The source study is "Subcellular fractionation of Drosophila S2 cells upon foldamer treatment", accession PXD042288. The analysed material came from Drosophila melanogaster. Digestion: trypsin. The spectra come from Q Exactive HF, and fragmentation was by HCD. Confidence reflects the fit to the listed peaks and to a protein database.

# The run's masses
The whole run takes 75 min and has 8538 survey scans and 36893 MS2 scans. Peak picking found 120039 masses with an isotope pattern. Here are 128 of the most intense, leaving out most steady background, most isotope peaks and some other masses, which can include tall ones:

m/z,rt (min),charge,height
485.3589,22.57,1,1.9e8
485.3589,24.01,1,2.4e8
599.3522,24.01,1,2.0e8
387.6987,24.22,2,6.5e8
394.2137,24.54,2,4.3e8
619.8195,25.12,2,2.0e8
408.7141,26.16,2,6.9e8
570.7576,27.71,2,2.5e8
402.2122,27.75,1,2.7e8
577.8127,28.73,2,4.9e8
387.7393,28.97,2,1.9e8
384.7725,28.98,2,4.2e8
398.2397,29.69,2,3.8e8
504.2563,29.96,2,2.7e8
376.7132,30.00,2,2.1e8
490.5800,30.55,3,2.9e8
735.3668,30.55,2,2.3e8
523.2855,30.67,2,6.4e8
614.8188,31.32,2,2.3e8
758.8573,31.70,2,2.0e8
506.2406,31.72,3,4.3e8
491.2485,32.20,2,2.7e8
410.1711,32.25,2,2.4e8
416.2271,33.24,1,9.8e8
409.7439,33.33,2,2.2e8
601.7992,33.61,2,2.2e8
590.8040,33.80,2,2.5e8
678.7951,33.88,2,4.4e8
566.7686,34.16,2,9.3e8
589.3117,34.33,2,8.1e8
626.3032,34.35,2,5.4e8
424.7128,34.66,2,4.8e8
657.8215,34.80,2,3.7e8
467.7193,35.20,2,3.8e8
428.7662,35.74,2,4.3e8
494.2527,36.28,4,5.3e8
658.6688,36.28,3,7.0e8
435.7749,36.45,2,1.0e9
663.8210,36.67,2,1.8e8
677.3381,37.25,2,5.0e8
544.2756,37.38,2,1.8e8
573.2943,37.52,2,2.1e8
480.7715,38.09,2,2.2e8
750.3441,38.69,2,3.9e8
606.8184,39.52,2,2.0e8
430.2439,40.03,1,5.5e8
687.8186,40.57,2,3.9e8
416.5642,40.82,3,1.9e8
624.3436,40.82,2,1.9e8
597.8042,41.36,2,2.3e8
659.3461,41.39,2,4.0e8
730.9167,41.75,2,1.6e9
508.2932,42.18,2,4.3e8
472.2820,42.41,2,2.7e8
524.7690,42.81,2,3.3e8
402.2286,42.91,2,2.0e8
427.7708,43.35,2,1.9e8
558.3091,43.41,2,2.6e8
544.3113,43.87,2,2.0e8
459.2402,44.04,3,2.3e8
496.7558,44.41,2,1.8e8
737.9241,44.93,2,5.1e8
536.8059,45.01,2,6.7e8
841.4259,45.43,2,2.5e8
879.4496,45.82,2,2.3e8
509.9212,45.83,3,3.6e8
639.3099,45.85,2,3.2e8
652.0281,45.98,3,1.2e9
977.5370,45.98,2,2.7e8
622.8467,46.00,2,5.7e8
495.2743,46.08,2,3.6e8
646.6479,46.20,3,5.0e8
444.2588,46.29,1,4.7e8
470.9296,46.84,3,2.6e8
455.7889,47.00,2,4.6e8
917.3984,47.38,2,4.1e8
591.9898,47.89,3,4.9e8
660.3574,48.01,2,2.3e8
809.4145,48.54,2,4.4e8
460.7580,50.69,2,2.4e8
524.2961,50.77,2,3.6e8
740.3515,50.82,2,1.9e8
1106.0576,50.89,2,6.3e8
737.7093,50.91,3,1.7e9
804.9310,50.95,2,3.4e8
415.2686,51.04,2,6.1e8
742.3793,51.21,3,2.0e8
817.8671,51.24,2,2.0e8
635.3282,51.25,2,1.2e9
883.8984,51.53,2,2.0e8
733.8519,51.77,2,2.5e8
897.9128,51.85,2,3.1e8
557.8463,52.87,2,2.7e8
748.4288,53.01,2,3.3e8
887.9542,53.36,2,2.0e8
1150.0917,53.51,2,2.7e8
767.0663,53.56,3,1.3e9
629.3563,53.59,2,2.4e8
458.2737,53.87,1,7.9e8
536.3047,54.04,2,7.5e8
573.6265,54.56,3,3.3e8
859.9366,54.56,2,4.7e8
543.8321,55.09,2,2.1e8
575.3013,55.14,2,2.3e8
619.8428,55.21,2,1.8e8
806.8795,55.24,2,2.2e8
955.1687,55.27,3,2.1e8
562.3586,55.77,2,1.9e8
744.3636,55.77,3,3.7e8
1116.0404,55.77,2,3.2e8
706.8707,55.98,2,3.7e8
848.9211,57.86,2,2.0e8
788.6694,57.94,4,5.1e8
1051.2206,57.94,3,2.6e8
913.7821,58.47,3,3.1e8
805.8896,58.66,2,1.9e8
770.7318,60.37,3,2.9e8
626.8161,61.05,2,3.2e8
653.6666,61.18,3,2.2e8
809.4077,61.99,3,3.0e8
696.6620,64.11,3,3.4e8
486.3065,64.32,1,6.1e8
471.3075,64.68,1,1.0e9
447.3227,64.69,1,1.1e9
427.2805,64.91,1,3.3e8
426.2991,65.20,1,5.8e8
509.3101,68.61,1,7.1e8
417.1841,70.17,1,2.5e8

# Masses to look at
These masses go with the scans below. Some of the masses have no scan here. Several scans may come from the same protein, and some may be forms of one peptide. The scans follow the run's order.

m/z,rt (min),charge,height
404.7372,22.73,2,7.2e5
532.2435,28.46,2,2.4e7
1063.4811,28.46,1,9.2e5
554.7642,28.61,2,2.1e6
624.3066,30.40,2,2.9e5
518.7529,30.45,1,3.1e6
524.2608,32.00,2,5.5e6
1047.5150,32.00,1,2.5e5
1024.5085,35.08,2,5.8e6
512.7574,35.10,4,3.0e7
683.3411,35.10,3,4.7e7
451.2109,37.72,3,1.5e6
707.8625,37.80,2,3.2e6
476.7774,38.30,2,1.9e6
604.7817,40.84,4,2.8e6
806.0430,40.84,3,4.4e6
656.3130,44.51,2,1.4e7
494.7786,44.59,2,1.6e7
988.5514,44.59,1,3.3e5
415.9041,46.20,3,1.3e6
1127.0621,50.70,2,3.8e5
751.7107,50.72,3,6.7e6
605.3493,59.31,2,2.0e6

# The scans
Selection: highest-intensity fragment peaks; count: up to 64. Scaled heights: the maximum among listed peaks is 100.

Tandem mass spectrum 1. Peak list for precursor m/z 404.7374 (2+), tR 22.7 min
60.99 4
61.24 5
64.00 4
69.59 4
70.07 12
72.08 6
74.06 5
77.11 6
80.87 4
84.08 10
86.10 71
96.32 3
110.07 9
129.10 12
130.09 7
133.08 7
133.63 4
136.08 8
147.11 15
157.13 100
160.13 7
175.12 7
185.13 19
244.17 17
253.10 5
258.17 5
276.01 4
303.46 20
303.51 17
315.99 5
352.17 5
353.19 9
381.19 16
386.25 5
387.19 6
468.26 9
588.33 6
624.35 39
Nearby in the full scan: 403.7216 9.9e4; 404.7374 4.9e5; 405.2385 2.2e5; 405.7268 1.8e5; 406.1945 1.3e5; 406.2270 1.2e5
Candidate: AIGVSHPK
Posterior probability: 0.65
Runners-up: anything else [0.35]
Source protein: Mevalonate kinase (Mvk, Q7K2V9), if the peptide is right
Labelled peaks: 157.13 -> a2, 86.10 -> Imm-L/I, 624.35 -> y6, 185.13 -> b2, 244.17 -> y2, 381.19 -> internal GVSH, 147.11 -> y1, 70.07 -> Imm-P, 129.10 -> y1-H2O, 84.08 -> Imm-K-NH3, 468.26 -> y4, 110.07 -> Imm-H, 130.09 -> y1-NH3, 72.08 -> Imm-V

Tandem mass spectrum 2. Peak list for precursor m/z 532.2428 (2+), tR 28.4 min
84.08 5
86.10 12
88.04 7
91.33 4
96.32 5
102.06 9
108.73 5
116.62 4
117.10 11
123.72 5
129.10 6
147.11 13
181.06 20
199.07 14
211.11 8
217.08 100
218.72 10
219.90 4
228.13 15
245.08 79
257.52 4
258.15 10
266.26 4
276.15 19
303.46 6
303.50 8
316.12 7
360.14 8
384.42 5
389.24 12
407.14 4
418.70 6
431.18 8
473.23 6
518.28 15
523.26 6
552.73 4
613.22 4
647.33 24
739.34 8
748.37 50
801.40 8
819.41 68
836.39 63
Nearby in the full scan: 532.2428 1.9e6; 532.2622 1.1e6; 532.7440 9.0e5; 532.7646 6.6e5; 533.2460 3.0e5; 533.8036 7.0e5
Candidate: DEATEEIEK
Posterior probability: 0.99
Source protein: V-type proton ATPase subunit G (Vha13, Q9XZH6)
Labelled peaks: 217.08 -> a2, 245.08 -> b2, 819.41 -> y7, 748.37 -> y6, 647.33 -> y5, 276.15 -> y2, 518.28 -> y4, 147.11 -> y1, 86.10 -> Imm-L/I, 389.24 -> y3, 258.15 -> y2-H2O, 102.06 -> Imm-E, 431.18 -> internal EATE, 801.40 -> y7-H2O, 360.14 -> internal TEE, 316.12 -> b3, 88.04 -> a1, 129.10 -> y1-H2O, 473.23 -> internal TEEI, 84.08 -> Imm-K-NH3

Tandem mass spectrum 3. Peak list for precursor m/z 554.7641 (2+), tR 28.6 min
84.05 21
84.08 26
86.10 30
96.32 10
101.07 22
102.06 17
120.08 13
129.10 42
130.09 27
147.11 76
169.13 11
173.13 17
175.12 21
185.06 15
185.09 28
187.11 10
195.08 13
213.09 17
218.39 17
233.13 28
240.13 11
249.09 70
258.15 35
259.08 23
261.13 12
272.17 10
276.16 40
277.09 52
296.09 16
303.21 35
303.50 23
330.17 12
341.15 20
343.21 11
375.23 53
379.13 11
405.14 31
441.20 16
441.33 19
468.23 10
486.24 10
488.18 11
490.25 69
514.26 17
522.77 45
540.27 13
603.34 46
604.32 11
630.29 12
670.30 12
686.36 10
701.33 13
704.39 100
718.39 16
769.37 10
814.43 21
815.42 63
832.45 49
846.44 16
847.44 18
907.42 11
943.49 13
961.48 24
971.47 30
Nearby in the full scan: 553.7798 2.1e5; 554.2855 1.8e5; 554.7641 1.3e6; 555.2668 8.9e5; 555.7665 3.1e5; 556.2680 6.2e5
Candidate: M(+15.99)EQTIDVEK
Posterior probability: 0.99
Source protein: Geranylgeranyl transferase type-2 subunit beta (RabGGTb, Q9XZ68)
Labelled peaks: 704.39 -> y6, 147.11 -> y1, 249.09 -> a2, 490.25 -> y4, 815.42 -> y7-NH3, 375.23 -> y3, 277.09 -> b2, 832.45 -> y7, 603.34 -> y5, 522.77 -> prec-CH4SO++, 129.10 -> y1-H2O, 276.16 -> y2, 258.15 -> y2-H2O, 405.14 -> b3, 86.10 -> Imm-L/I, 130.09 -> y1-NH3, 84.08 -> Imm-K-NH3, 961.48 -> y8, 259.08 -> b2-H2O, 101.07 -> Imm-Q, 84.05 -> Imm-E-H2O, 814.43 -> y7-H2O, 341.15 -> b3-CH4SO, 102.06 -> Imm-E, 213.09 -> b2-CH4SO, 943.49 -> y8-H2O, 330.17 -> internal TID, 488.18 -> b4-H2O

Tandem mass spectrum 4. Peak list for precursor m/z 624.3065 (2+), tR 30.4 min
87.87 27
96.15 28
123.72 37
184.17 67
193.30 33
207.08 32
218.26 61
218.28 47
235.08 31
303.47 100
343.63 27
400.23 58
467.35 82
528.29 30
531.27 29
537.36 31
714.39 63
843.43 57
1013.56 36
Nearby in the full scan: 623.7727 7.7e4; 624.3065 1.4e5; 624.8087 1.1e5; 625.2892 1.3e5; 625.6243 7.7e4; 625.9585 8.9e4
Candidate: M(+15.99)SGLESVQPQR
Posterior probability: 0.99
Source protein: mRNA cap guanine-N(7) methyltransferase (Rnmt, Q9VJQ4)
Labelled peaks: 714.39 -> y6, 400.23 -> y3, 843.43 -> y7, 207.08 -> a2, 235.08 -> b2, 528.29 -> y4

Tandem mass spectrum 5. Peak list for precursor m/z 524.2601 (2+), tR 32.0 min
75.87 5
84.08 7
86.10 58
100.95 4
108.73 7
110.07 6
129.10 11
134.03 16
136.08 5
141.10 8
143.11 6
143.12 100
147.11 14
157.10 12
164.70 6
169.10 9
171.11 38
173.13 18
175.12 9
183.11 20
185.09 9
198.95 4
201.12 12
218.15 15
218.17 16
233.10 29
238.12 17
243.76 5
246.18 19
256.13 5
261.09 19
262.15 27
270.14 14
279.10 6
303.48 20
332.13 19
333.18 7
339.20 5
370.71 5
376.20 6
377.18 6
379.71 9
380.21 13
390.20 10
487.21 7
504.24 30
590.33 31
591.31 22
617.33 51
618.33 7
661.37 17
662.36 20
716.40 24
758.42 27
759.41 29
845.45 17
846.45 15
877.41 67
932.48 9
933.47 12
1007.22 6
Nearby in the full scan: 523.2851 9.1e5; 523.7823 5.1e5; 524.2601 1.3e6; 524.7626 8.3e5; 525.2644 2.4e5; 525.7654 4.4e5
Candidate: AVC[+58.0055]VINGDAK
Posterior probability: 0.90
Source protein: Superoxide dismutase [Cu-Zn] (Sod1, P61851)
Labelled peaks: 143.12 -> a2, 877.41 -> y8, 86.10 -> Imm-L/I, 617.33 -> y6, 171.11 -> b2, 504.24 -> y5, 233.10 -> internal VC[+58.0055]-CO, 716.40 -> y7, 332.13 -> b3, 261.09 -> internal VC[+58.0055], 218.15 -> y2, 147.11 -> y1, 201.12 -> y2-NH3, 129.10 -> y1-H2O, 390.20 -> y4, 333.18 -> y3, 84.08 -> Imm-K-NH3, 487.21 -> y5-NH3
Probably co-isolated: LSSPATLNSR (2+, m/z 523.28): 175.12 -> y1, 262.15 -> y2, 376.20 -> y3, 590.33 -> y5, 661.37 -> y6, 758.42 -> y7, 845.45 -> y8, 932.48 -> y9

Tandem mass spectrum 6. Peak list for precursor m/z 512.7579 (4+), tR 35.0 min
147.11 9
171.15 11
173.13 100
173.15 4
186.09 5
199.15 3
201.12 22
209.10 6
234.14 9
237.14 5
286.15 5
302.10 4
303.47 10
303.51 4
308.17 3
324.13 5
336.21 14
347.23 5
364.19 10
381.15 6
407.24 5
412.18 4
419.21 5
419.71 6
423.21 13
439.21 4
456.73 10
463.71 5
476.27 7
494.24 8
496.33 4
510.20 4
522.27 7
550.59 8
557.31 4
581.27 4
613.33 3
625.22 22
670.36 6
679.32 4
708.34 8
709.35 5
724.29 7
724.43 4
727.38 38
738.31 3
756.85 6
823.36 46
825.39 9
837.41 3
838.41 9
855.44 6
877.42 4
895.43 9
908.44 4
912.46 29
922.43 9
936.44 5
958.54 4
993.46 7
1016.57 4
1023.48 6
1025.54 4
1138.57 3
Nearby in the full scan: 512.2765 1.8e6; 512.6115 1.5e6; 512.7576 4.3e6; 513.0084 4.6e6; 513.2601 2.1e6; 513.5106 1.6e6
Candidate: TVVVHADADDLGQGGHELSK
Posterior probability: 0.99
Source protein: Superoxide dismutase [Cu-Zn] (Sod1, P61851)
Labelled peaks: 173.13 -> a2, 727.38 -> y7, 912.46 -> y9, 201.12 -> b2, 336.21 -> internal VVH, 171.15 -> internal VV-CO, 364.19 -> y7++, 456.73 -> y9++, 895.43 -> y9-NH3, 234.14 -> y2, 838.41 -> y8-NH3, 825.39 -> y16++, 147.11 -> y1, 550.59 -> y16+++, 476.27 -> y4, 756.85 -> y15++, 670.36 -> y6, 381.15 -> internal GGHE, 209.10 -> internal HA, 855.44 -> y8, 1023.48 -> b10, 419.71 -> y8-NH3++, 709.35 -> b15-H2O++, 186.09 -> internal GQ, 347.23 -> y3, 237.14 -> internal VH, 407.24 -> internal VVHA, 324.13 -> internal HAD, 419.21 -> y8-H2O++, 1025.54 -> y10, 302.10 -> internal DAD, 613.33 -> y5, 199.15 -> internal VV, 308.17 -> internal VHA

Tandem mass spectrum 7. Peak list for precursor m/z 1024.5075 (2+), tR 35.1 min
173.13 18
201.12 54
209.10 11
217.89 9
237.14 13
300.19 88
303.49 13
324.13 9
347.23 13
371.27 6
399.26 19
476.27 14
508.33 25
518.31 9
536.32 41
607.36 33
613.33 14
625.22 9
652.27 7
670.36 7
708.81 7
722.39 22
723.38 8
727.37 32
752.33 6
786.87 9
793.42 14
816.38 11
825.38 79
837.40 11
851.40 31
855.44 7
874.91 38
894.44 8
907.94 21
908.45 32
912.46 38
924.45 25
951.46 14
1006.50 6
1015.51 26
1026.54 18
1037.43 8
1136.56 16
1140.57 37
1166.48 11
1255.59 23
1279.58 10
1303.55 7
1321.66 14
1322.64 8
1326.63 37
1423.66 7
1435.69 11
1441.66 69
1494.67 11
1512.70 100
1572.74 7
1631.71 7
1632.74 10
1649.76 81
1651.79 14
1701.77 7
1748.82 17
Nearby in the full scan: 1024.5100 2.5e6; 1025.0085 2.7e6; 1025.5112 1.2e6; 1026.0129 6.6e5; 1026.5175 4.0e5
The same neutral mass as scan 6, in a different charge state and at about the same time. Shared peaks include scan 6's y3, y4, y5, y6, y7, y8, y9 and y16++.
Candidate: TVVVHADADDLGQGGHELSK
Posterior probability: 0.99
Source protein: Superoxide dismutase [Cu-Zn] (Sod1, P61851)
Labelled peaks: 1512.70 -> y15, 300.19 -> b3, 1649.76 -> y16, 825.38 -> y16++, 1441.66 -> y14, 201.12 -> b2, 536.32 -> b5, 912.46 -> y9, 874.91 -> y17++, 1326.63 -> y13, 1140.57 -> y11, 607.36 -> b6, 727.37 -> y7, 908.45 -> b9, 851.40 -> b17++, 1015.51 -> prec-H2O++, 924.45 -> y18++, 1255.59 -> y12, 722.39 -> b7, 907.94 -> b18++, 399.26 -> b4, 173.13 -> a2, 1748.82 -> y17, 1136.56 -> b11, 1321.66 -> b13, 476.27 -> y4, 793.42 -> b8, 951.46 -> b19++, 613.33 -> y5, 237.14 -> internal VH, 347.23 -> y3, 209.10 -> internal HA, 816.38 -> y16-H2O++, 1494.67 -> y15-H2O, 1435.69 -> b15, 1632.74 -> y16-NH3, 324.13 -> internal HAD, 786.87 -> b16++, 518.31 -> b5-H2O, 894.44 -> y9-H2O, 1701.77 -> b17, 1572.74 -> b16, 855.44 -> y8, 1423.66 -> y14-H2O, 670.36 -> y6, 371.27 -> a4

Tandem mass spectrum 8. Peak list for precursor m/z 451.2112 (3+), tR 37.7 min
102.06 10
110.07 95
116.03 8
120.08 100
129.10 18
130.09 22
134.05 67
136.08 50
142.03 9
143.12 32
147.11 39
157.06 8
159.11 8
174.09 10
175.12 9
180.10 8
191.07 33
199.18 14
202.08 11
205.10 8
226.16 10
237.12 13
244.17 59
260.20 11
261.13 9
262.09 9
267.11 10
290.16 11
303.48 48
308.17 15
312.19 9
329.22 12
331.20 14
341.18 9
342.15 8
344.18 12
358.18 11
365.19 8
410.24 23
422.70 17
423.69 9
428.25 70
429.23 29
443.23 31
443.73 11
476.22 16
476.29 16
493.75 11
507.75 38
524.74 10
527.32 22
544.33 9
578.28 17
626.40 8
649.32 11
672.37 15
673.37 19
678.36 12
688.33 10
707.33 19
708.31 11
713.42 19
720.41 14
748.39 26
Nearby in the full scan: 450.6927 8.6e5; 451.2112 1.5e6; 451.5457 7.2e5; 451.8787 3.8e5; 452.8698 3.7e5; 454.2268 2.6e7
Candidate: GLHGFHVHEFGD
Posterior probability: 0.99
Source protein: Superoxide dismutase [Cu-Zn] (Sod1, P61851)
Labelled peaks: 120.08 -> Imm-F, 110.07 -> Imm-H, 134.05 -> y1, 507.75 -> b9++, 191.07 -> y2, 143.12 -> a2, 443.23 -> b8++, 748.39 -> b7, 308.17 -> b3, 649.32 -> b6, 290.16 -> b3-H2O, 102.06 -> Imm-E, 116.03 -> y1-H2O

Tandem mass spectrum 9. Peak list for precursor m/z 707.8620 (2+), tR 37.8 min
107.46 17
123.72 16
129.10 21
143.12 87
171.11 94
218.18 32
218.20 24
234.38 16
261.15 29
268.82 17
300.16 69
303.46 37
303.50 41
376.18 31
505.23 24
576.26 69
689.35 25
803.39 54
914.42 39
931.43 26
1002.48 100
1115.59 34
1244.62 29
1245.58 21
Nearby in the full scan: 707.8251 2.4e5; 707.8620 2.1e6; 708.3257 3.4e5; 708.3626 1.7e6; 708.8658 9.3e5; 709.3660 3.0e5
Candidate: AVELAQNIAEDNK
Posterior probability: 0.99
Source protein: Protein-lysine N-methyltransferase CG9643 (Dmel\CG9643, Q9VQJ8)
Labelled peaks: 1002.48 -> y9, 171.11 -> b2, 143.12 -> a2, 300.16 -> b3, 576.26 -> y5, 803.39 -> y7, 914.42 -> y8-NH3, 1115.59 -> y10, 376.18 -> y3, 1244.62 -> y11, 261.15 -> y2, 931.43 -> y8, 689.35 -> y6, 505.23 -> y4, 129.10 -> y1-H2O

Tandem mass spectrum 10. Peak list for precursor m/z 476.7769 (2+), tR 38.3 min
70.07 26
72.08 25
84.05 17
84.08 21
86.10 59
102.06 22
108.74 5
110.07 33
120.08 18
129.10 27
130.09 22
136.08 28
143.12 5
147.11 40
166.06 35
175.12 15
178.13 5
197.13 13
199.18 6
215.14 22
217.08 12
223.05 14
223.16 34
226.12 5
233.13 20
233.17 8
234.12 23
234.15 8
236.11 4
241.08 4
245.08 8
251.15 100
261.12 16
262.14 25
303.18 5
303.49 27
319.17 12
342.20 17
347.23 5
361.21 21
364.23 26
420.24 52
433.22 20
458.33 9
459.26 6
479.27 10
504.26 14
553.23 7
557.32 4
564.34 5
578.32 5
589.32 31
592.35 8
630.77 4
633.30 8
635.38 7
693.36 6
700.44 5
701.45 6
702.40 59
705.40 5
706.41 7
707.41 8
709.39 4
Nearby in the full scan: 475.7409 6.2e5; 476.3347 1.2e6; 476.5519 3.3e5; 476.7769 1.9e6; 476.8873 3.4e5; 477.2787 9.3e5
Candidate: LHLLDVDK
Posterior probability: 0.99
Source protein: Geranylgeranyl transferase type-2 subunit beta (RabGGTb, Q9XZ68)
Labelled peaks: 251.15 -> b2, 86.10 -> Imm-L/I, 702.40 -> y6, 420.24 -> y7++, 147.11 -> y1, 223.16 -> a2, 110.07 -> Imm-H, 589.32 -> y5, 129.10 -> y1-H2O, 364.23 -> b3, 72.08 -> Imm-V, 262.14 -> y2, 130.09 -> y1-NH3, 361.21 -> y3, 84.08 -> Imm-K-NH3, 342.20 -> internal LLD, 479.27 -> internal HLLD, 592.35 -> b5

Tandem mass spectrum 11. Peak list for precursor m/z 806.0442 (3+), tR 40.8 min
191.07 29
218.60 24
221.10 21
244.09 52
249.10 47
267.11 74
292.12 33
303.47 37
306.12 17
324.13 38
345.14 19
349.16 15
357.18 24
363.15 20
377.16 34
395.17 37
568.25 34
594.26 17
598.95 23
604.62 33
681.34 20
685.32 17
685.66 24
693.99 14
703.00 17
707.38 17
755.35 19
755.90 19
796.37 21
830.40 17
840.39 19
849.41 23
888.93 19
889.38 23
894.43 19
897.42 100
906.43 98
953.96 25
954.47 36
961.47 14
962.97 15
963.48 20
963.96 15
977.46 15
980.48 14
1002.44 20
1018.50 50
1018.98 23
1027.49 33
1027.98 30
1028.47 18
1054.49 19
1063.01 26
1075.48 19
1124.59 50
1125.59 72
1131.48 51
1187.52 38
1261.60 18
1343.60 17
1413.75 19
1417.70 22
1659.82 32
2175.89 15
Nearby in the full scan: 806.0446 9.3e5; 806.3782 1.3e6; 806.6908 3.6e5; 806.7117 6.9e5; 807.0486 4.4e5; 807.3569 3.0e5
Candidate: EHGAPVDENRHLGDLGNIEATGD
Posterior probability: 0.90
Source protein: Superoxide dismutase [Cu-Zn] (Sod1, P61851)
Labelled peaks: 897.42 -> b17-H2O++, 906.43 -> b17++, 267.11 -> b2, 244.09 -> internal EN, 249.10 -> b2-H2O, 324.13 -> b3, 395.17 -> b4, 954.47 -> b18-H2O++ isotope, 377.16 -> b4-H2O, 1027.49 -> b19++, 292.12 -> y3, 191.07 -> y2, 1063.01 -> b20++, 953.96 -> b18-H2O++, 357.18 -> internal NIE, 1018.98 -> b19-NH3++, 849.41 -> b16++, 363.15 -> y4, 840.39 -> b16-H2O++, 345.14 -> y4-H2O, 755.35 -> b14-H2O++, 1054.49 -> b20-NH3++, 306.12 -> b3-H2O, 962.97 -> b18++

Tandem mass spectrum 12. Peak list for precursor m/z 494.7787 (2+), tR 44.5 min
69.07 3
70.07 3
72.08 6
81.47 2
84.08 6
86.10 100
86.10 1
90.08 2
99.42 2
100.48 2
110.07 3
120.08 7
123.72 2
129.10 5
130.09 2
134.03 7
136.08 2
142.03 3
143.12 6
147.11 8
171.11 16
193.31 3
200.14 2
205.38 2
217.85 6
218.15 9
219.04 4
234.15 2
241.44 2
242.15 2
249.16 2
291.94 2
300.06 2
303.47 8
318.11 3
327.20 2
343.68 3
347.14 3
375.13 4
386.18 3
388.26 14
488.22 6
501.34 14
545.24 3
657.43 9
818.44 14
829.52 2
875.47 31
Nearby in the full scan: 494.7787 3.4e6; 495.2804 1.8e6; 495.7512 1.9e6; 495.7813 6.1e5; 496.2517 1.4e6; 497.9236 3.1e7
Candidate: IGC[+58.0055]GVIGIAK
Posterior probability: 0.90
Source protein: Superoxide dismutase [Cu-Zn] (Sod1, P61851)
Labelled peaks: 86.10 -> Imm-L/I, 875.47 -> y9, 171.11 -> b2, 501.34 -> y5, 818.44 -> y8, 388.26 -> y4, 218.15 -> y2, 657.43 -> y7, 147.11 -> y1, 143.12 -> a2, 72.08 -> Imm-V, 488.22 -> b5, 84.08 -> Imm-K-NH3, 129.10 -> y1-H2O, 219.04 -> internal GC[+58.0055], 375.13 -> internal GC[+58.0055]GV, 318.11 -> internal C[+58.0055]GV, 327.20 -> internal GVIG, 130.09 -> y1-NH3, 200.14 -> y2-H2O, 242.15 -> internal GIA

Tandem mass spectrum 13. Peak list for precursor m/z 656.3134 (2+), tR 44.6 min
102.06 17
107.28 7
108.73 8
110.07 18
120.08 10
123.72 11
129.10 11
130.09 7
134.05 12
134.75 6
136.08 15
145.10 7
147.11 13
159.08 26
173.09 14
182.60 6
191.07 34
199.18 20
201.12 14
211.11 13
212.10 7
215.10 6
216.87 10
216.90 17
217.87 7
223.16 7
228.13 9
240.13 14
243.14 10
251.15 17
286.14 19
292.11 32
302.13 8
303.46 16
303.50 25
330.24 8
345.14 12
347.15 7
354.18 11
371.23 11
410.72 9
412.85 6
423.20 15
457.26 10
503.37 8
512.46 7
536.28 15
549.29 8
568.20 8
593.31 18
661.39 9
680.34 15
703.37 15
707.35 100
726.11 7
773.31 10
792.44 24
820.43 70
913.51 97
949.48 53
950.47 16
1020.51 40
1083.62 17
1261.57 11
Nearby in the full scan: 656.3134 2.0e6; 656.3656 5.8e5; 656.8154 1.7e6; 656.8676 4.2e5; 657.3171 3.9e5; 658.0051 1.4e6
Compared with scan 11, this peptide measures about 1104.50 Da lighter. The peaks in common include that scan's y2 and y3. Shifted by that mass, divided by the ion's charge: that scan's b17++ to 354.18 (b7++ here), b18++ to 410.72 (b8++ here).
Candidate: HLGDLGNIEATGD
Posterior probability: 0.99
Source protein: Superoxide dismutase [Cu-Zn] (Sod1, P61851)
Labelled peaks: 707.35 -> b7, 820.43 -> b8, 949.48 -> b9, 1020.51 -> b10, 191.07 -> y2, 292.11 -> y3, 159.08 -> internal TG, 792.44 -> a8, 286.14 -> internal LGD, 110.07 -> Imm-H, 593.31 -> b6, 102.06 -> Imm-E, 251.15 -> b2, 536.28 -> b5, 423.20 -> b4, 173.09 -> internal AT, 345.14 -> y4-H2O, 134.05 -> y1, 354.18 -> b7++, 243.14 -> internal IE, 410.72 -> b8++, 228.13 -> internal NI, 223.16 -> a2, 145.10 -> internal AT-CO

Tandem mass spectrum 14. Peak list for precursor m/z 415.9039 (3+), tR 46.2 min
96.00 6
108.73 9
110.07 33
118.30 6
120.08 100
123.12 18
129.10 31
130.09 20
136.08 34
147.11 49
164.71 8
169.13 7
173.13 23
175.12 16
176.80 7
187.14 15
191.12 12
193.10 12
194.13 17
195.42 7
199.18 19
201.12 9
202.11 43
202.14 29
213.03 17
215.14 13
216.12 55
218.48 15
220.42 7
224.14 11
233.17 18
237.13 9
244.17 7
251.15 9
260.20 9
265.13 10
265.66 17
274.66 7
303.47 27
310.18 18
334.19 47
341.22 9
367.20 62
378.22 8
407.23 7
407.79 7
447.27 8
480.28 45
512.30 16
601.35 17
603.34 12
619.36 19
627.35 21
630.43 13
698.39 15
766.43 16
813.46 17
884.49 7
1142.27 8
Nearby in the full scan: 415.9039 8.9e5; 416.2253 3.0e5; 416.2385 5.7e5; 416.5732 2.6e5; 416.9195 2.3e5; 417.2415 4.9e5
Candidate: not identified

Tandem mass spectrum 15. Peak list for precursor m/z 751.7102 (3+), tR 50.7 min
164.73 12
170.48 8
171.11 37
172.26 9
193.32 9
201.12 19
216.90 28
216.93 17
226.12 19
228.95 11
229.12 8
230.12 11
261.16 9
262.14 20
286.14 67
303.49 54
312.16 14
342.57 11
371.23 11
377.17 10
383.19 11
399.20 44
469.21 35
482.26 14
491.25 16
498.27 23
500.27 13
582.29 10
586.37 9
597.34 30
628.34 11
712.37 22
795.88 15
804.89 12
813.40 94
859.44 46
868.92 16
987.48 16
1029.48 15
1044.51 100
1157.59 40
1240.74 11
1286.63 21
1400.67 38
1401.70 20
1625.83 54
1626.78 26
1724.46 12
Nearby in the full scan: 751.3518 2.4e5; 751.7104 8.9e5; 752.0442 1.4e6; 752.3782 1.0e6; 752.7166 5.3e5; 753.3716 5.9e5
Candidate: VADLTQPQNELGQFDVVHDK
Posterior probability: 0.99
Source protein: Protein-lysine N-methyltransferase CG9643 (Dmel\CG9643, Q9VQJ8)
Labelled peaks: 1044.51 -> y9, 813.40 -> y14++, 286.14 -> b3, 859.44 -> y7, 399.20 -> y3, 1157.59 -> y10, 1400.67 -> y12, 171.11 -> b2, 469.21 -> internal PQNE, 597.34 -> y5, 498.27 -> y4, 712.37 -> y6, 1286.63 -> y11, 262.14 -> y2, 226.12 -> internal QP, 201.12 -> internal DL-CO, 868.92 -> y15-NH3++, 987.48 -> y8, 482.26 -> b5-H2O, 500.27 -> b5, 804.89 -> y14-NH3++, 628.34 -> b6, 230.12 -> internal TQ, 582.29 -> internal PQNEL, 229.12 -> internal DL

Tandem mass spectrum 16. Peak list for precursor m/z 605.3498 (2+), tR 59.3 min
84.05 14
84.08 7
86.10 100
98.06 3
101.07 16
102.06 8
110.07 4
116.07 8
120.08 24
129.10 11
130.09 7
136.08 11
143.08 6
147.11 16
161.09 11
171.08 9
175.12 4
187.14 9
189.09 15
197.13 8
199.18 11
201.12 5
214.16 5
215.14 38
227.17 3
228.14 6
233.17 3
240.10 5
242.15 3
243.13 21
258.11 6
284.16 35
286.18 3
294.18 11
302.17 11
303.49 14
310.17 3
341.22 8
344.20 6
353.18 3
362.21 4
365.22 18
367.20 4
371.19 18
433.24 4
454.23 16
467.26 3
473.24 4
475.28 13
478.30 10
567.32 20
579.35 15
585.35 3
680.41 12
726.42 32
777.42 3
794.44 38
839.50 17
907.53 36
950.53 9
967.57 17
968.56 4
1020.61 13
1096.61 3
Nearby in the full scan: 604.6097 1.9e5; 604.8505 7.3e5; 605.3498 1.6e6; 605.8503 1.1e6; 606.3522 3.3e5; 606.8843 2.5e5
Candidate: LEQIFTIAFK
Posterior probability: 0.99
Source protein: Mevalonate kinase (Mvk, Q7K2V9)
Labelled peaks: 86.10 -> Imm-L/I, 215.14 -> a2, 726.42 -> y6, 120.08 -> Imm-F, 243.13 -> b2, 365.22 -> y3, 371.19 -> b3, 967.57 -> y8, 839.50 -> y7, 101.07 -> Imm-Q, 147.11 -> y1, 579.35 -> y5, 84.05 -> Imm-E-H2O, 475.28 -> y8-H2O++, 129.10 -> y1-H2O, 294.18 -> y2, 478.30 -> y4, 950.53 -> y8-NH3, 102.06 -> Imm-E, 84.08 -> Imm-K-NH3, 130.09 -> y1-NH3, 258.11 -> internal EQ, 344.20 -> internal IFT-H2O, 240.10 -> internal EQ-H2O, 214.16 -> internal QI-CO, 362.21 -> internal IFT, 433.24 -> internal FTIA, 353.18 -> b3-H2O, 1096.61 -> y9, 286.18 -> internal TIA, 242.15 -> internal QI
Probably co-isolated: STLLNILSGYK (2+, m/z 604.85): 189.09 -> b2, 302.17 -> b3, 310.17 -> y2, 367.20 -> y3, 454.23 -> y4, 567.32 -> y5, 794.44 -> y7, 907.53 -> y8, 1020.61 -> y9

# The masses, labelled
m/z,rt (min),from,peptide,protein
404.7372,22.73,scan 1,AIGVSHPK (uncertain),"Mvk, if the peptide is right"
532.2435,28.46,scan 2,DEATEEIEK,Vha13
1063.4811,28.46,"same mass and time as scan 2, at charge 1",DEATEEIEK,Vha13
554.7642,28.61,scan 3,M(+15.99)EQTIDVEK,RabGGTb
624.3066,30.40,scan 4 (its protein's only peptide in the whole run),M(+15.99)SGLESVQPQR,Rnmt (rests on one peptide)
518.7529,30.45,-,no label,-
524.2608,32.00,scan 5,AVC[+58.0055]VINGDAK,Sod1
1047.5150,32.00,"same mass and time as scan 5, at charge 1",AVC[+58.0055]VINGDAK,Sod1
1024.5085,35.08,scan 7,TVVVHADADDLGQGGHELSK,Sod1
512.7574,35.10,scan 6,TVVVHADADDLGQGGHELSK,Sod1
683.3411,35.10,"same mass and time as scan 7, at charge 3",TVVVHADADDLGQGGHELSK,Sod1
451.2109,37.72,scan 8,GLHGFHVHEFGD,Sod1
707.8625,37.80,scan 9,AVELAQNIAEDNK,Protein-lysine N-methyltransferase CG9643 (Q9VQJ8)
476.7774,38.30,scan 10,LHLLDVDK,RabGGTb
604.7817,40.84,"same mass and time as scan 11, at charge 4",EHGAPVDENRHLGDLGNIEATGD,Sod1
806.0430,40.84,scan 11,EHGAPVDENRHLGDLGNIEATGD,Sod1
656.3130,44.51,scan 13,HLGDLGNIEATGD,Sod1
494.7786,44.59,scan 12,IGC[+58.0055]GVIGIAK,Sod1
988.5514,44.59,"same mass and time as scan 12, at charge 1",IGC[+58.0055]GVIGIAK,Sod1
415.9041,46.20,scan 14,no label,-
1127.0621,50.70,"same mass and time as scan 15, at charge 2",VADLTQPQNELGQFDVVHDK,Protein-lysine N-methyltransferase CG9643 (Q9VQJ8)
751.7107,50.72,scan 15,VADLTQPQNELGQFDVVHDK,Protein-lysine N-methyltransferase CG9643 (Q9VQJ8)
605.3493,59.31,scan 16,LEQIFTIAFK,Mvk

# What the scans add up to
- Scans 3 and 10: 2 peptides of Geranylgeranyl transferase type-2 subunit beta (RabGGTb, Q9XZ68). These scans cover residues 171-179 and 221-228 of its 347 residues.
- Scans 5, 6, 7, 8, 11, 12 and 13: 6 peptides of Superoxide dismutase [Cu-Zn] (Sod1, P61851). These scans cover residues 5-14, 40-51, 69-91, 115-134 and 143-152 of its 153 residues.
- Scans 9 and 15: 2 peptides of Protein-lysine N-methyltransferase CG9643 (Dmel\CG9643, Q9VQJ8). These scans cover residues 95-107 and 114-133 of its 219 residues.